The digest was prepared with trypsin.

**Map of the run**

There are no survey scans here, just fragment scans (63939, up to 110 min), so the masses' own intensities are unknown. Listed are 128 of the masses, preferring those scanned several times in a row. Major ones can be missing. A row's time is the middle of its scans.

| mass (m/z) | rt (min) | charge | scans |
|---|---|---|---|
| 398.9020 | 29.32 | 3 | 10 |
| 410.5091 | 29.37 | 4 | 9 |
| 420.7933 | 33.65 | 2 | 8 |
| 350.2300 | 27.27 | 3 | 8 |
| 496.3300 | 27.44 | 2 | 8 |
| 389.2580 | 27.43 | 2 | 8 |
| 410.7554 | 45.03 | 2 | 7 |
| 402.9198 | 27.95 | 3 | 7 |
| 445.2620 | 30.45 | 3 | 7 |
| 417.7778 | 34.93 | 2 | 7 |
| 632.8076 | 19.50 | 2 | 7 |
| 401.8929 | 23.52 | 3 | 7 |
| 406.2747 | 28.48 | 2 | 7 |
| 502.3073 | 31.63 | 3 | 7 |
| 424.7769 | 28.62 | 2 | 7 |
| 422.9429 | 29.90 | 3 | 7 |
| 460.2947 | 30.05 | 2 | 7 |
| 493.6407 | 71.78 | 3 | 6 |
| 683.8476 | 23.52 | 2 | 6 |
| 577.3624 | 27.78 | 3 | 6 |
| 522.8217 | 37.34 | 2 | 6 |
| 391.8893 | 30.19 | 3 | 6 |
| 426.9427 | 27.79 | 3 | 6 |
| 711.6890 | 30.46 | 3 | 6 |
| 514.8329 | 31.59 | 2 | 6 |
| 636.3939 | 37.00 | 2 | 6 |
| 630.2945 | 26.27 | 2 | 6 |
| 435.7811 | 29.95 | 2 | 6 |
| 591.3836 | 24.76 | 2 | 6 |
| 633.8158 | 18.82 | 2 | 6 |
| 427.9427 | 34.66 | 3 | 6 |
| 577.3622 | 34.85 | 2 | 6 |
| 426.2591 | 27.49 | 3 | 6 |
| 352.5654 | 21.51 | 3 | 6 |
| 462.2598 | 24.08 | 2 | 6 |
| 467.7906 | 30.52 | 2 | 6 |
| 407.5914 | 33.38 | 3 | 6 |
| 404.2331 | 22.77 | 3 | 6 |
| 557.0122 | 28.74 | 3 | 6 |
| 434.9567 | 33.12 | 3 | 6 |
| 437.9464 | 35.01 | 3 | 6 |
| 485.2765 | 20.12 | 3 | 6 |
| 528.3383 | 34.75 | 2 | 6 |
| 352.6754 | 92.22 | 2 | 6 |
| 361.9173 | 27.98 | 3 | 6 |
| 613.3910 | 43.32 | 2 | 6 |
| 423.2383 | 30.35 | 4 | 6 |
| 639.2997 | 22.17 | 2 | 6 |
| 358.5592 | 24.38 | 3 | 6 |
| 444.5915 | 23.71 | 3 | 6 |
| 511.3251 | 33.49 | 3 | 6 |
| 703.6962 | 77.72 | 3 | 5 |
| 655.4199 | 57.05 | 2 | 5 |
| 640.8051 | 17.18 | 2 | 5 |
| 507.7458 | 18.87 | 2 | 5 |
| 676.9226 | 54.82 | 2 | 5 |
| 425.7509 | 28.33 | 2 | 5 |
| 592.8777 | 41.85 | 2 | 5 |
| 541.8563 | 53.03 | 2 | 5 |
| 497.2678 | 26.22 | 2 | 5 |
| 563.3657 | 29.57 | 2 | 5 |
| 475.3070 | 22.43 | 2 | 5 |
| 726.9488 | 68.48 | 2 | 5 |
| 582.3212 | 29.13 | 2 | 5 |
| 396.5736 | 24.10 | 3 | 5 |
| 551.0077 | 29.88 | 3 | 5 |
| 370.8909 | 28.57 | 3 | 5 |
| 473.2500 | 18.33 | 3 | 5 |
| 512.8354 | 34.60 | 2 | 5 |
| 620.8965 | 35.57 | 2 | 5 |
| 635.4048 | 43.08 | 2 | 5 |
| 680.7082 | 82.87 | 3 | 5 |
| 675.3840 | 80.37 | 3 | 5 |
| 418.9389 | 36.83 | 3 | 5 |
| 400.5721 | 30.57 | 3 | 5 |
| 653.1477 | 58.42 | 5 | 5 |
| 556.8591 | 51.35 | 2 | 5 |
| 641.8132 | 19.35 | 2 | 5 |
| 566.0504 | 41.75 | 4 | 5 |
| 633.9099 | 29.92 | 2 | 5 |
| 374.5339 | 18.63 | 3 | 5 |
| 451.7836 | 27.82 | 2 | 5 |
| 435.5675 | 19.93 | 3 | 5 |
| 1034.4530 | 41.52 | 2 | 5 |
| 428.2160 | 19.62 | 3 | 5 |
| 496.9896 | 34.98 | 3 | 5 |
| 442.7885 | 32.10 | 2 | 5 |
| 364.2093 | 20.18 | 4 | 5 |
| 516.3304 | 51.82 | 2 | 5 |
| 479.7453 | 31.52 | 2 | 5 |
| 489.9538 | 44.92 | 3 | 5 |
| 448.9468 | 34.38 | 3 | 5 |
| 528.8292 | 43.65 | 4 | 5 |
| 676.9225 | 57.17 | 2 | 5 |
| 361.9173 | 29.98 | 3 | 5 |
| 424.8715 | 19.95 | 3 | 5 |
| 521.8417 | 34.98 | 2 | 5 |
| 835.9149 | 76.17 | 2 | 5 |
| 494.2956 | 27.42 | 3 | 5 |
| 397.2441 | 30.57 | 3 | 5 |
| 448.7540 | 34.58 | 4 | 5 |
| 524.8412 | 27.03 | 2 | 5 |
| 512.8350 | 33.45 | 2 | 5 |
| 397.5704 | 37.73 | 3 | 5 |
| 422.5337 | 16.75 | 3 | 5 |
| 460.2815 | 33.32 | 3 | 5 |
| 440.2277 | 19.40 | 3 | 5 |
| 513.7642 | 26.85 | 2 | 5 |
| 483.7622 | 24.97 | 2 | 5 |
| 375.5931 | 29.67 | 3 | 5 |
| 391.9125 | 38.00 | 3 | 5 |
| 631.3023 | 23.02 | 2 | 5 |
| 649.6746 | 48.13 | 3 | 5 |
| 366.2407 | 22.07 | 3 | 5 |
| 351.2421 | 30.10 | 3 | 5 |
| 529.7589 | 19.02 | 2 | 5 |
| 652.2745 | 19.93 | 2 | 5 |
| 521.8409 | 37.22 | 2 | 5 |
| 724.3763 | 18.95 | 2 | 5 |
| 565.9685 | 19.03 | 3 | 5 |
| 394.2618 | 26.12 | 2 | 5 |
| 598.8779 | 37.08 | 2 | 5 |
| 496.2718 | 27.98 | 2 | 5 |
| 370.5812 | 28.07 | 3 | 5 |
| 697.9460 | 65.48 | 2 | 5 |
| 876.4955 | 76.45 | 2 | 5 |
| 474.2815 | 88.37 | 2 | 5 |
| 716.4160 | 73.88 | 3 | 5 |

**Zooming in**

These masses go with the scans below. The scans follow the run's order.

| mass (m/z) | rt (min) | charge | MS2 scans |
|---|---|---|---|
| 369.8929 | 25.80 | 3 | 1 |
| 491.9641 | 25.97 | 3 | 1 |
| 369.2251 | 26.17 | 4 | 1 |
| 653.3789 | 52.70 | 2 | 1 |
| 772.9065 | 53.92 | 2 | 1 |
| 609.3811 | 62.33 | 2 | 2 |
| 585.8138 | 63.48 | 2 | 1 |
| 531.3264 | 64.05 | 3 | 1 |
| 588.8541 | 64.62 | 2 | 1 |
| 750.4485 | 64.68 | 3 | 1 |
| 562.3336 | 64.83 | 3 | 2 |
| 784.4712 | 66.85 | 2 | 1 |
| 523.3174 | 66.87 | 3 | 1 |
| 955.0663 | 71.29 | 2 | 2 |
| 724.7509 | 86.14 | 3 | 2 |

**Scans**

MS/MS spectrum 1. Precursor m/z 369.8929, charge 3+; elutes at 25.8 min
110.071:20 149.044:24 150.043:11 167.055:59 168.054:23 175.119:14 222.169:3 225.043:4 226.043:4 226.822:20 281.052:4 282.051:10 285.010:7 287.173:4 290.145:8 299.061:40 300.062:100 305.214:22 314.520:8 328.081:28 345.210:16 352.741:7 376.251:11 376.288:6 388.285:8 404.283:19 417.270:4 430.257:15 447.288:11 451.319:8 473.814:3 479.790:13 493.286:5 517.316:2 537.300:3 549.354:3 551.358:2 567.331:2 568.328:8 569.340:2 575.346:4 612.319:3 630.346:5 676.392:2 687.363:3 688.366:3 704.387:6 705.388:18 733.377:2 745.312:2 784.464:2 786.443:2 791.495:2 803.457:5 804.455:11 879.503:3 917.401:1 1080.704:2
Peptide matches: none found

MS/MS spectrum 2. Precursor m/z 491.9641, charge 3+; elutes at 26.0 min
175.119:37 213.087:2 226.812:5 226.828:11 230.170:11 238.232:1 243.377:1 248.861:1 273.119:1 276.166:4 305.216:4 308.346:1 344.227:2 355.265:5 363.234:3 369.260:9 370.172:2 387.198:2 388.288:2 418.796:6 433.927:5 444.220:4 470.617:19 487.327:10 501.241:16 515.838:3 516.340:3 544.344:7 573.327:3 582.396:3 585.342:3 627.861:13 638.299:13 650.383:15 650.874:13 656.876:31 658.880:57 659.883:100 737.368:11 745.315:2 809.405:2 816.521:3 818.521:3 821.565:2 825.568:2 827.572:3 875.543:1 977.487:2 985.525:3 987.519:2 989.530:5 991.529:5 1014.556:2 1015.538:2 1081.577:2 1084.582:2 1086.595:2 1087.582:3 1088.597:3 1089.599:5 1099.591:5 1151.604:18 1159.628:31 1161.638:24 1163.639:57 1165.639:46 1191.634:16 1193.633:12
Peptide matches:
* (tmtpro)-K(tmtpro)VHGGPDR 99%
Marked peaks: 175.119 = y1, 387.198 = y3, 444.220 = y4, 501.241 = y5, 638.299 = y6, 737.368 = y7, 369.260 = b1²⁺, 418.796 = b2²⁺, 487.327 = b3²⁺, 515.838 = b4²⁺, 544.344 = b5²⁺, 650.383 = b7²⁺, 273.119 = y2-NH3, 370.172 = y3-NH3, 305.216 = cleaved tag

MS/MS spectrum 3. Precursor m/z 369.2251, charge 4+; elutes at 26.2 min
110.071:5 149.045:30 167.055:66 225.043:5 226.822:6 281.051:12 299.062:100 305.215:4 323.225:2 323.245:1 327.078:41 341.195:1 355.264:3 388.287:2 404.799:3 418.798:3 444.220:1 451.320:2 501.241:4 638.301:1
Same neutral mass as scan 2, in a different charge state and at about the same time. Recurring here: that scan's b2²⁺, y4, y5 and y6.
Peptide matches:
* (tmtpro)-K(tmtpro)VHGGPDR 90%
Marked peaks: 444.220 = y4, 501.241 = y5, 638.301 = y6, 418.798 = b2²⁺, 110.071 = immonium H, 305.215 = cleaved tag

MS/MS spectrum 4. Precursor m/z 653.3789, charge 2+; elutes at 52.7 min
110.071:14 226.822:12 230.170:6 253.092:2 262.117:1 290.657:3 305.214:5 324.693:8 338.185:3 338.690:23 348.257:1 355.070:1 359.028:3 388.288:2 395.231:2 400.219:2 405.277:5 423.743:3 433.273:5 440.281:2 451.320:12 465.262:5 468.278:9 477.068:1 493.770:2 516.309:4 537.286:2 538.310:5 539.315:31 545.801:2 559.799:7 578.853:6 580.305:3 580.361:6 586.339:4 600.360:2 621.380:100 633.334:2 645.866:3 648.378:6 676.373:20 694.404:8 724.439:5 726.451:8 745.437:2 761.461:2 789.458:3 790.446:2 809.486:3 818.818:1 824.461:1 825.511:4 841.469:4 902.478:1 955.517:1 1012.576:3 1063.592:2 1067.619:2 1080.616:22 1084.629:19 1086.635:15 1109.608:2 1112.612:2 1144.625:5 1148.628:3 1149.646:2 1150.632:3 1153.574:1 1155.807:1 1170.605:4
Peptide matches:
* (tmtpro)-QM(ox)PLVLER 90%
Marked peaks: 516.309 = y4, 726.451 = y6, 433.273 = b1, 580.305 = b2, 790.446 = b4, 400.219 = y3-NH3, 809.486 = y7-CH4SO, 825.511 = b5-CH4SO, 405.277 = a1, 621.380 = p-CH4SO²⁺, 305.214 = cleaved tag
Looks chimeric with: (tmtpro)-YAHIGTGNFNEK(tmtpro)/3 at m/z 653.69, with 451.320 = y1, 539.315 = b2, 580.361 = y2, 676.373 = b3, 694.404 = y3, 789.458 = b4, 841.469 = y4, 955.517 = y5, 1170.605 = y8

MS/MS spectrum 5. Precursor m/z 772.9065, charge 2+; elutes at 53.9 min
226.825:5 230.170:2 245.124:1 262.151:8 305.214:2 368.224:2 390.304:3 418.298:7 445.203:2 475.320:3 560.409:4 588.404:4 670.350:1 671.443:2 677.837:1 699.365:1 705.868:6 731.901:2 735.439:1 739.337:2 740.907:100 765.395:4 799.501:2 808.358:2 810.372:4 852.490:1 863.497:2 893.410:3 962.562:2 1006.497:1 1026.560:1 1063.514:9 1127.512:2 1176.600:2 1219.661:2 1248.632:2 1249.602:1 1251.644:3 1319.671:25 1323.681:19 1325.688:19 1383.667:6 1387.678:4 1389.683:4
Peptide matches:
* (tmtpro)-LGLM(ox)AGYQESR 99%
Marked peaks: 262.151 = y2, 739.337 = y6, 810.372 = y7, 1127.512 = y10, 418.298 = b1, 475.320 = b2, 588.404 = b3, 735.439 = b4, 863.497 = b6, 1026.560 = b7, 245.124 = y2-NH3, 893.410 = y8-CH4SO, 1006.497 = y9-CH4SO, 1063.514 = y10-CH4SO, 671.443 = b4-CH4SO, 799.501 = b6-CH4SO, 962.562 = b7-CH4SO, 1219.661 = b9-CH4SO, 390.304 = a1, 560.409 = a3, 740.907 = p-CH4SO²⁺, 305.214 = cleaved tag

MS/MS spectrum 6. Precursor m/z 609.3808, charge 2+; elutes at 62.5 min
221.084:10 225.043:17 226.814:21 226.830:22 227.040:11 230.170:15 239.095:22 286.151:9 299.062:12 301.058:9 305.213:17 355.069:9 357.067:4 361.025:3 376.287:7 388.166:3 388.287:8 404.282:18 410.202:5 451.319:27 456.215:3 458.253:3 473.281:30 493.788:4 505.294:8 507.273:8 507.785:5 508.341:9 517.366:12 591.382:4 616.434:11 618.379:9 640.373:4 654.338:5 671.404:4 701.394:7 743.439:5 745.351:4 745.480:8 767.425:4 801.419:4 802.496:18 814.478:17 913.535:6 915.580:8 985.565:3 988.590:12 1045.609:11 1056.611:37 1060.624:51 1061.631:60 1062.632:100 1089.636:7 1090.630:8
Peptide matches:
* (tmtpro)-VLVEGLQR 99%
Marked peaks: 473.281 = y4, 701.394 = y6, 814.478 = y7, 404.282 = b1, 517.366 = b2, 616.434 = b3, 745.480 = b4, 802.496 = b5, 915.580 = b6, 286.151 = y2-NH3, 376.287 = a1, 305.213 = cleaved tag

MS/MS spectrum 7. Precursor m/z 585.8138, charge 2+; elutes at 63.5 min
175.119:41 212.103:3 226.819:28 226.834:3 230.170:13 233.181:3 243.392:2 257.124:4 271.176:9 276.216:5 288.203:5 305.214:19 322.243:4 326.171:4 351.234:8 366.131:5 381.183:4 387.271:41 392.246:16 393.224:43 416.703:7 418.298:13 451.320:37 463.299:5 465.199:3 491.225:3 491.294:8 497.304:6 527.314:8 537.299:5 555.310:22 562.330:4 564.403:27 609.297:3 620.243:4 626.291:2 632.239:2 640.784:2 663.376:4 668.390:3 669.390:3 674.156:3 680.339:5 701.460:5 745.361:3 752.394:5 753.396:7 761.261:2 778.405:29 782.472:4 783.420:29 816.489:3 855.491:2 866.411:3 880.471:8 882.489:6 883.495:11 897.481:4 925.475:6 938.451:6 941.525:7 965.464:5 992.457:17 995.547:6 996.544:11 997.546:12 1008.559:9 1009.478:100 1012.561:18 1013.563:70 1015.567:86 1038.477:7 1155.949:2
Peptide matches:
* (tmtpro)-WATDFAR 98%
Marked peaks: 175.119 = y1, 393.224 = y3, 609.297 = y5, 680.339 = y6, 491.294 = b1, 562.330 = b2, 663.376 = b3, 778.405 = b4, 925.475 = b5, 491.225 = y4-NH3, 463.299 = a1, 897.481 = a5, 305.214 = cleaved tag
Looks chimeric with: (tmtpro)-IYSDVLR/2 at m/z 585.35, with 288.203 = y2, 387.271 = y3, 668.390 = b3, 752.394 = y6, 783.420 = b4, 882.489 = b5

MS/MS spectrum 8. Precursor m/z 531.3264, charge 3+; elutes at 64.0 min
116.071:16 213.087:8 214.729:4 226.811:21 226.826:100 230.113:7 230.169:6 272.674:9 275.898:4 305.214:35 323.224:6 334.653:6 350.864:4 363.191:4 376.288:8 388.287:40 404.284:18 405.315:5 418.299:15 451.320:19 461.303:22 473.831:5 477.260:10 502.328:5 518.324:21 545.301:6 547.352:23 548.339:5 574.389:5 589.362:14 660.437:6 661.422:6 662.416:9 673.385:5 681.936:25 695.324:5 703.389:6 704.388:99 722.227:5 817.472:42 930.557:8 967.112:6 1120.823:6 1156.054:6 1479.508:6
Peptide matches:
* (tmtpro)-VNADLIK(tmtpro)NP 99%
Marked peaks: 116.071 = y1, 230.113 = y2, 662.416 = y3, 404.284 = b1, 518.324 = b2, 589.362 = b3, 704.388 = b4, 817.472 = b5, 930.557 = b6, 681.936 = b7²⁺, 213.087 = y2-NH3, 376.288 = a1, 660.437 = IK(tmtpro)N internal, 305.214 = cleaved tag

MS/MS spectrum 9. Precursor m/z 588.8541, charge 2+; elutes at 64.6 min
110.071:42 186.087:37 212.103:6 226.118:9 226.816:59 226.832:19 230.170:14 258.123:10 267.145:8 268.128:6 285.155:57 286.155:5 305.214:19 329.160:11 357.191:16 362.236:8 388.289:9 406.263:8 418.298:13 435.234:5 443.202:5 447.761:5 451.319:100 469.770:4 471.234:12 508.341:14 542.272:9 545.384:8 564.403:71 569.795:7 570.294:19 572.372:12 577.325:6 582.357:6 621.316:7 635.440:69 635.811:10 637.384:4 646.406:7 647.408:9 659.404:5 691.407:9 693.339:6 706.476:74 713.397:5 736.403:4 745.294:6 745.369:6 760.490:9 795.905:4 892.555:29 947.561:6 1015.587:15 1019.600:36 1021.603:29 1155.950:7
Peptide matches:
* NAVWAAIK(tmtpro) 99%
Marked peaks: 451.319 = y1, 564.403 = y2, 635.440 = y3, 706.476 = y4, 892.555 = y5, 186.087 = b2, 285.155 = b3, 471.234 = b4, 542.272 = b5, 267.145 = b3-H2O, 268.128 = b3-NH3, 258.123 = WA internal, 286.155 = VW internal, 329.160 = WAA internal, 357.191 = AVW internal, 305.214 = cleaved tag

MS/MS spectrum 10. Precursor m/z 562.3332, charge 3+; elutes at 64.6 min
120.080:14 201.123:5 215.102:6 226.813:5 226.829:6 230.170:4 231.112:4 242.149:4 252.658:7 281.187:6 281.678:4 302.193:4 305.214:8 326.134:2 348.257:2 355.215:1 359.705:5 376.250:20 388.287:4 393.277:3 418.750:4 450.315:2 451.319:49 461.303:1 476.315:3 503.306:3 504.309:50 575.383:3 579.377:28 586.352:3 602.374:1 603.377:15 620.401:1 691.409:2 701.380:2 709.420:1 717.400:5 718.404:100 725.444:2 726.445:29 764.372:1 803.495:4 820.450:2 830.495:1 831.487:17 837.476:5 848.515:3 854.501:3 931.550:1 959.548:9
Peptide matches:
* (tmtpro)-AQVDLQFQK(tmtpro) 99%
Marked peaks: 451.319 = y1, 579.377 = y2, 726.445 = y3, 854.501 = y4, 376.250 = b1, 504.309 = b2, 603.377 = b3, 718.404 = b4, 831.487 = b5, 959.548 = b6, 281.678 = y2-NH3²⁺, 709.420 = y3-NH3, 355.215 = y3-NH3²⁺, 837.476 = y4-NH3, 586.352 = b3-NH3, 701.380 = b4-NH3, 348.257 = a1, 476.315 = a2, 575.383 = a3, 803.495 = a5, 931.550 = a6, 215.102 = VD internal, 242.149 = LQ internal, 120.080 = immonium F, 305.214 = cleaved tag

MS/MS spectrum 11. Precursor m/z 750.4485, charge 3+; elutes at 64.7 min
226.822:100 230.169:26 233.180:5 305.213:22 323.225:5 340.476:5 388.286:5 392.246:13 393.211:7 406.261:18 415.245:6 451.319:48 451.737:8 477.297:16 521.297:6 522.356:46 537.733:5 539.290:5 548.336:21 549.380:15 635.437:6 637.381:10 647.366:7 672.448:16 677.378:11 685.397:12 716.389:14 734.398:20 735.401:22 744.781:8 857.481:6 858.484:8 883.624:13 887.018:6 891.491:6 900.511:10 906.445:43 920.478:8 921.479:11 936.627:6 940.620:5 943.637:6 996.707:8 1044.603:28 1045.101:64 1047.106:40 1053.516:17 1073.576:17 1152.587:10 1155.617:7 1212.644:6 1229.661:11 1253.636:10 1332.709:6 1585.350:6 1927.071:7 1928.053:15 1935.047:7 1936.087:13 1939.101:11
Peptide matches:
* (tmtpro)-TAAENDFVTLK(tmtpro)K(tmtpro) 99%
Marked peaks: 451.319 = y1, 883.624 = y2, 996.707 = y3, 549.380 = y4²⁺, 672.448 = y6²⁺, 887.018 = y10²⁺, 406.261 = b1, 477.297 = b2, 548.336 = b3, 677.378 = b4, 906.445 = b6, 1053.516 = b7, 1152.587 = b8, 1253.636 = b9, 891.491 = b11-NH3²⁺, 744.781 = p-NH3³⁺, 305.213 = cleaved tag
Looks chimeric with: (tmtpro)-SPTGSWVGVNTATPNTVVR/3 at m/z 749.74, with 647.366 = b4, 685.397 = y6, 734.398 = b5, 857.481 = y8, 920.478 = b6

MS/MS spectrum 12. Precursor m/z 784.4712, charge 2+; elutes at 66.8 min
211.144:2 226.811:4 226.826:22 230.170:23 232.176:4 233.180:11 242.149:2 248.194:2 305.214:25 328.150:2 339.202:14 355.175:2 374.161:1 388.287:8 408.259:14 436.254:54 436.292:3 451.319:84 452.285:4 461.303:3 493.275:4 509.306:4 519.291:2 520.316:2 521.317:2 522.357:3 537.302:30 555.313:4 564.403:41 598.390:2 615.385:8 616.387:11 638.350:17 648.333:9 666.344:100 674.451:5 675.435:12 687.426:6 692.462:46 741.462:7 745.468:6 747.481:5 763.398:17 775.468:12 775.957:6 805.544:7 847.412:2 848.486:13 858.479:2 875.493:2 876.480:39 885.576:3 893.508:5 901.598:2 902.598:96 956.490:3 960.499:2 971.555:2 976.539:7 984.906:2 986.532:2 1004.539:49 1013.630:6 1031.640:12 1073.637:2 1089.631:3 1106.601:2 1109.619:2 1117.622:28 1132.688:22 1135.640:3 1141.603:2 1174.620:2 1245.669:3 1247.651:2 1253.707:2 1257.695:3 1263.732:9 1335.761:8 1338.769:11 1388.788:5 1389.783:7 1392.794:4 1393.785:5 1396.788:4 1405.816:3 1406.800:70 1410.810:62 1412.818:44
Peptide matches:
* (tmtpro)-MTEPIQIK(tmtpro) 99%
Marked peaks: 451.319 = y1, 564.403 = y2, 692.462 = y3, 805.544 = y4, 902.598 = y5, 1031.640 = y6, 1132.688 = y7, 436.254 = b1, 537.302 = b2, 666.344 = b3, 763.398 = b4, 876.480 = b5, 1004.539 = b6, 1117.622 = b7, 674.451 = y3-H2O, 675.435 = y3-NH3, 885.576 = y5-NH3, 1013.630 = y6-H2O, 519.291 = b2-H2O, 648.333 = b3-H2O, 986.532 = b6-H2O, 408.259 = a1, 509.306 = a2, 638.350 = a3, 848.486 = a5, 976.539 = a6, 1089.631 = a7, 775.468 = p-H2O²⁺, 775.957 = p-NH3²⁺, 211.144 = PI internal, 242.149 = IQ internal, 328.150 = TEP internal, 339.202 = PIQ internal, 452.285 = PIQI internal, 305.214 = cleaved tag

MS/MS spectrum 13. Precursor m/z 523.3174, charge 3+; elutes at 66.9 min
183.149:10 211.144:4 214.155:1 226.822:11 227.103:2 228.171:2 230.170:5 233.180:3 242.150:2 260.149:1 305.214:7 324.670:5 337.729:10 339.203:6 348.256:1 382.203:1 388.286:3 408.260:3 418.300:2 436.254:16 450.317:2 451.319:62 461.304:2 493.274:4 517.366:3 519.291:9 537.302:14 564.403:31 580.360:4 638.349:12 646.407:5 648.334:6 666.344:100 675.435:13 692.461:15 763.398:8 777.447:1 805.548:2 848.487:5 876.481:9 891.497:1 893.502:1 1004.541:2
Same neutral mass as scan 12, at another charge and at about the same time. Shared peaks include scan 12's b3, b4, b5, b6, y1, y2, y3 and y4.
Peptide matches:
* (tmtpro)-MTEPIQIK(tmtpro) 99%
Marked peaks: 451.319 = y1, 564.403 = y2, 692.461 = y3, 805.548 = y4, 436.254 = b1, 537.302 = b2, 666.344 = b3, 763.398 = b4, 876.481 = b5, 1004.541 = b6, 675.435 = y3-NH3, 519.291 = b2-H2O, 648.334 = b3-H2O, 408.260 = a1, 638.349 = a3, 848.487 = a5, 183.149 = PI-CO internal, 211.144 = PI internal, 214.155 = IQ-CO internal, 227.103 = EP internal, 242.150 = IQ internal, 339.203 = PIQ internal, 305.214 = cleaved tag

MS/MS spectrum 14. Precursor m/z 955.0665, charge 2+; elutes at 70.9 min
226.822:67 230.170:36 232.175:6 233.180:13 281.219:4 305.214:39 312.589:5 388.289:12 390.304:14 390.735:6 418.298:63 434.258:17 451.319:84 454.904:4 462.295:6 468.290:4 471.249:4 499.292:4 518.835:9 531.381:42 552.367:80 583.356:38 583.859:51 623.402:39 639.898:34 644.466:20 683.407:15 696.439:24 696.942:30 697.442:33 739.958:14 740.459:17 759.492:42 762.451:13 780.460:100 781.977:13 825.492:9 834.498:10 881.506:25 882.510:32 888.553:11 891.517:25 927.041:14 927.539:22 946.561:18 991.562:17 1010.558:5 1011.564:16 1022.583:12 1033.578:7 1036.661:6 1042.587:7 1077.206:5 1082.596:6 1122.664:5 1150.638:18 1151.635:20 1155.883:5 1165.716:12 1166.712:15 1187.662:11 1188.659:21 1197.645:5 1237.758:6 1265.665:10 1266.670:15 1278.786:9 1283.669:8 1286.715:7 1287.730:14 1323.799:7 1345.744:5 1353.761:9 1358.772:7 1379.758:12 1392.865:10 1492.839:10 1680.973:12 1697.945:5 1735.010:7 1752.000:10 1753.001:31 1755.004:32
Peptide matches:
* (tmtpro)-LILDGAGNEVATK(tmtpro) 99%
Marked peaks: 451.319 = y1, 552.367 = y2, 623.402 = y3, 1022.583 = y7, 1150.638 = y9, 1265.665 = y10, 418.298 = b1, 531.381 = b2, 644.466 = b3, 759.492 = b4, 1187.662 = b9, 1286.715 = b10, 390.304 = a1, 305.214 = cleaved tag, 1151.635 = y9 13C, 1266.670 = y10 13C
Looks chimeric with: (tmtpro)-EGK(tmtpro)LEILSTSNAETPMTK(tmtpro)/3 at m/z 954.54, with 683.407 = y3, 780.460 = y4, 881.506 = y5, 1036.661 = b4, 1278.786 = b6

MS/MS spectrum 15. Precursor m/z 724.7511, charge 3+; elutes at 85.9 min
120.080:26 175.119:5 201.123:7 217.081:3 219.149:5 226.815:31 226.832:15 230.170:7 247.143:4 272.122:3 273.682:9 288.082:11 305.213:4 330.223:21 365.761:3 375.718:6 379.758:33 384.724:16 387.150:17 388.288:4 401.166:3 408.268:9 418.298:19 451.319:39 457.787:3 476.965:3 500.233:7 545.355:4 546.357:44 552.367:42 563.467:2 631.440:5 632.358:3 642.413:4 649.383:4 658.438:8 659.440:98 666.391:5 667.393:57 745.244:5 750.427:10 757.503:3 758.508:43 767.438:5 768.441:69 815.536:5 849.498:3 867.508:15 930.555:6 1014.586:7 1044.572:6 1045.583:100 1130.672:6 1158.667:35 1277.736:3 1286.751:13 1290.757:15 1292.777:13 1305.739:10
Peptide matches:
* (tmtpro)-IQLVGDDLFVTN(deam)TK(tmtpro) 99%
Marked peaks: 451.319 = y1, 552.367 = y2, 667.393 = y3, 768.441 = y4, 384.724 = y4²⁺, 867.508 = y5, 1014.586 = y6, 418.298 = b1, 546.357 = b2, 659.440 = b3, 758.508 = b4, 815.536 = b5, 930.555 = b6, 1045.583 = b7, 1158.667 = b8, 1305.739 = b9, 649.383 = y3-H2O, 750.427 = y4-H2O, 375.718 = y4-H2O²⁺, 849.498 = y5-H2O, 642.413 = b3-NH3, 631.440 = a3, 1130.672 = a8, 1277.736 = a9, 201.123 = VT internal, 217.081 = TN(deam) internal, 219.149 = FV-CO internal, 247.143 = FV internal, 272.122 = VGD internal, 288.082 = GDD internal, 387.150 = VGDD internal, 401.166 = GDDL internal, 120.080 = immonium F, 305.213 = cleaved tag

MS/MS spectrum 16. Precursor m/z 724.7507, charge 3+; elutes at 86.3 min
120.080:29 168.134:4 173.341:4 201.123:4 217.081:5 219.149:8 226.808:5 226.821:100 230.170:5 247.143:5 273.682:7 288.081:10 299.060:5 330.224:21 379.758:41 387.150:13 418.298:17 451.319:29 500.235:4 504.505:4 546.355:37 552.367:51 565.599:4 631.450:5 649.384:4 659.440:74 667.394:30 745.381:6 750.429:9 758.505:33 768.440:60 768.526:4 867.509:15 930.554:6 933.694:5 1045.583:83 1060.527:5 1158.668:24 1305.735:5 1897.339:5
The same precursor as scan 15 and at about the same time. The peaks in common include scan 15's b7, b8, b9, y1, y2, y3, y4 and y5.
Peptide matches:
* (tmtpro)-IQLVGDDLFVTN(deam)TK(tmtpro) 99%
Marked peaks: 451.319 = y1, 552.367 = y2, 667.394 = y3, 768.440 = y4, 867.509 = y5, 418.298 = b1, 546.355 = b2, 659.440 = b3, 758.505 = b4, 930.554 = b6, 1045.583 = b7, 1158.668 = b8, 1305.735 = b9, 649.384 = y3-H2O, 750.429 = y4-H2O, 631.450 = a3, 201.123 = VT internal, 217.081 = TN(deam) internal, 219.149 = FV-CO internal, 247.143 = FV internal, 288.081 = GDD internal, 387.150 = VGDD internal, 120.080 = immonium F

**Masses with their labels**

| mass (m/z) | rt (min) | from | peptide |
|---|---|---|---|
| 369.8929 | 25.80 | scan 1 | unlabelled |
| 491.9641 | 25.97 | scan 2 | (tmtpro)-K(tmtpro)VHGGPDR |
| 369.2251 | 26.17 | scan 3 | (tmtpro)-K(tmtpro)VHGGPDR |
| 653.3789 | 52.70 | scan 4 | (tmtpro)-QM(ox)PLVLER |
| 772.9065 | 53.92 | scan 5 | (tmtpro)-LGLM(ox)AGYQESR |
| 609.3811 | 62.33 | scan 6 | (tmtpro)-VLVEGLQR |
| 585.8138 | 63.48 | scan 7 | (tmtpro)-WATDFAR |
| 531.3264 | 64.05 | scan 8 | (tmtpro)-VNADLIK(tmtpro)NP |
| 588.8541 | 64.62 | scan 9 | NAVWAAIK(tmtpro) |
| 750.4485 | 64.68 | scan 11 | (tmtpro)-TAAENDFVTLK(tmtpro)K(tmtpro) |
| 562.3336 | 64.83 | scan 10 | (tmtpro)-AQVDLQFQK(tmtpro) |
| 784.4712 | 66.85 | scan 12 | (tmtpro)-MTEPIQIK(tmtpro) |
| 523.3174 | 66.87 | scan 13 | (tmtpro)-MTEPIQIK(tmtpro) |
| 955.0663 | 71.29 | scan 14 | (tmtpro)-LILDGAGNEVATK(tmtpro) |
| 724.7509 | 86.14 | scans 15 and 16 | (tmtpro)-IQLVGDDLFVTN(deam)TK(tmtpro) |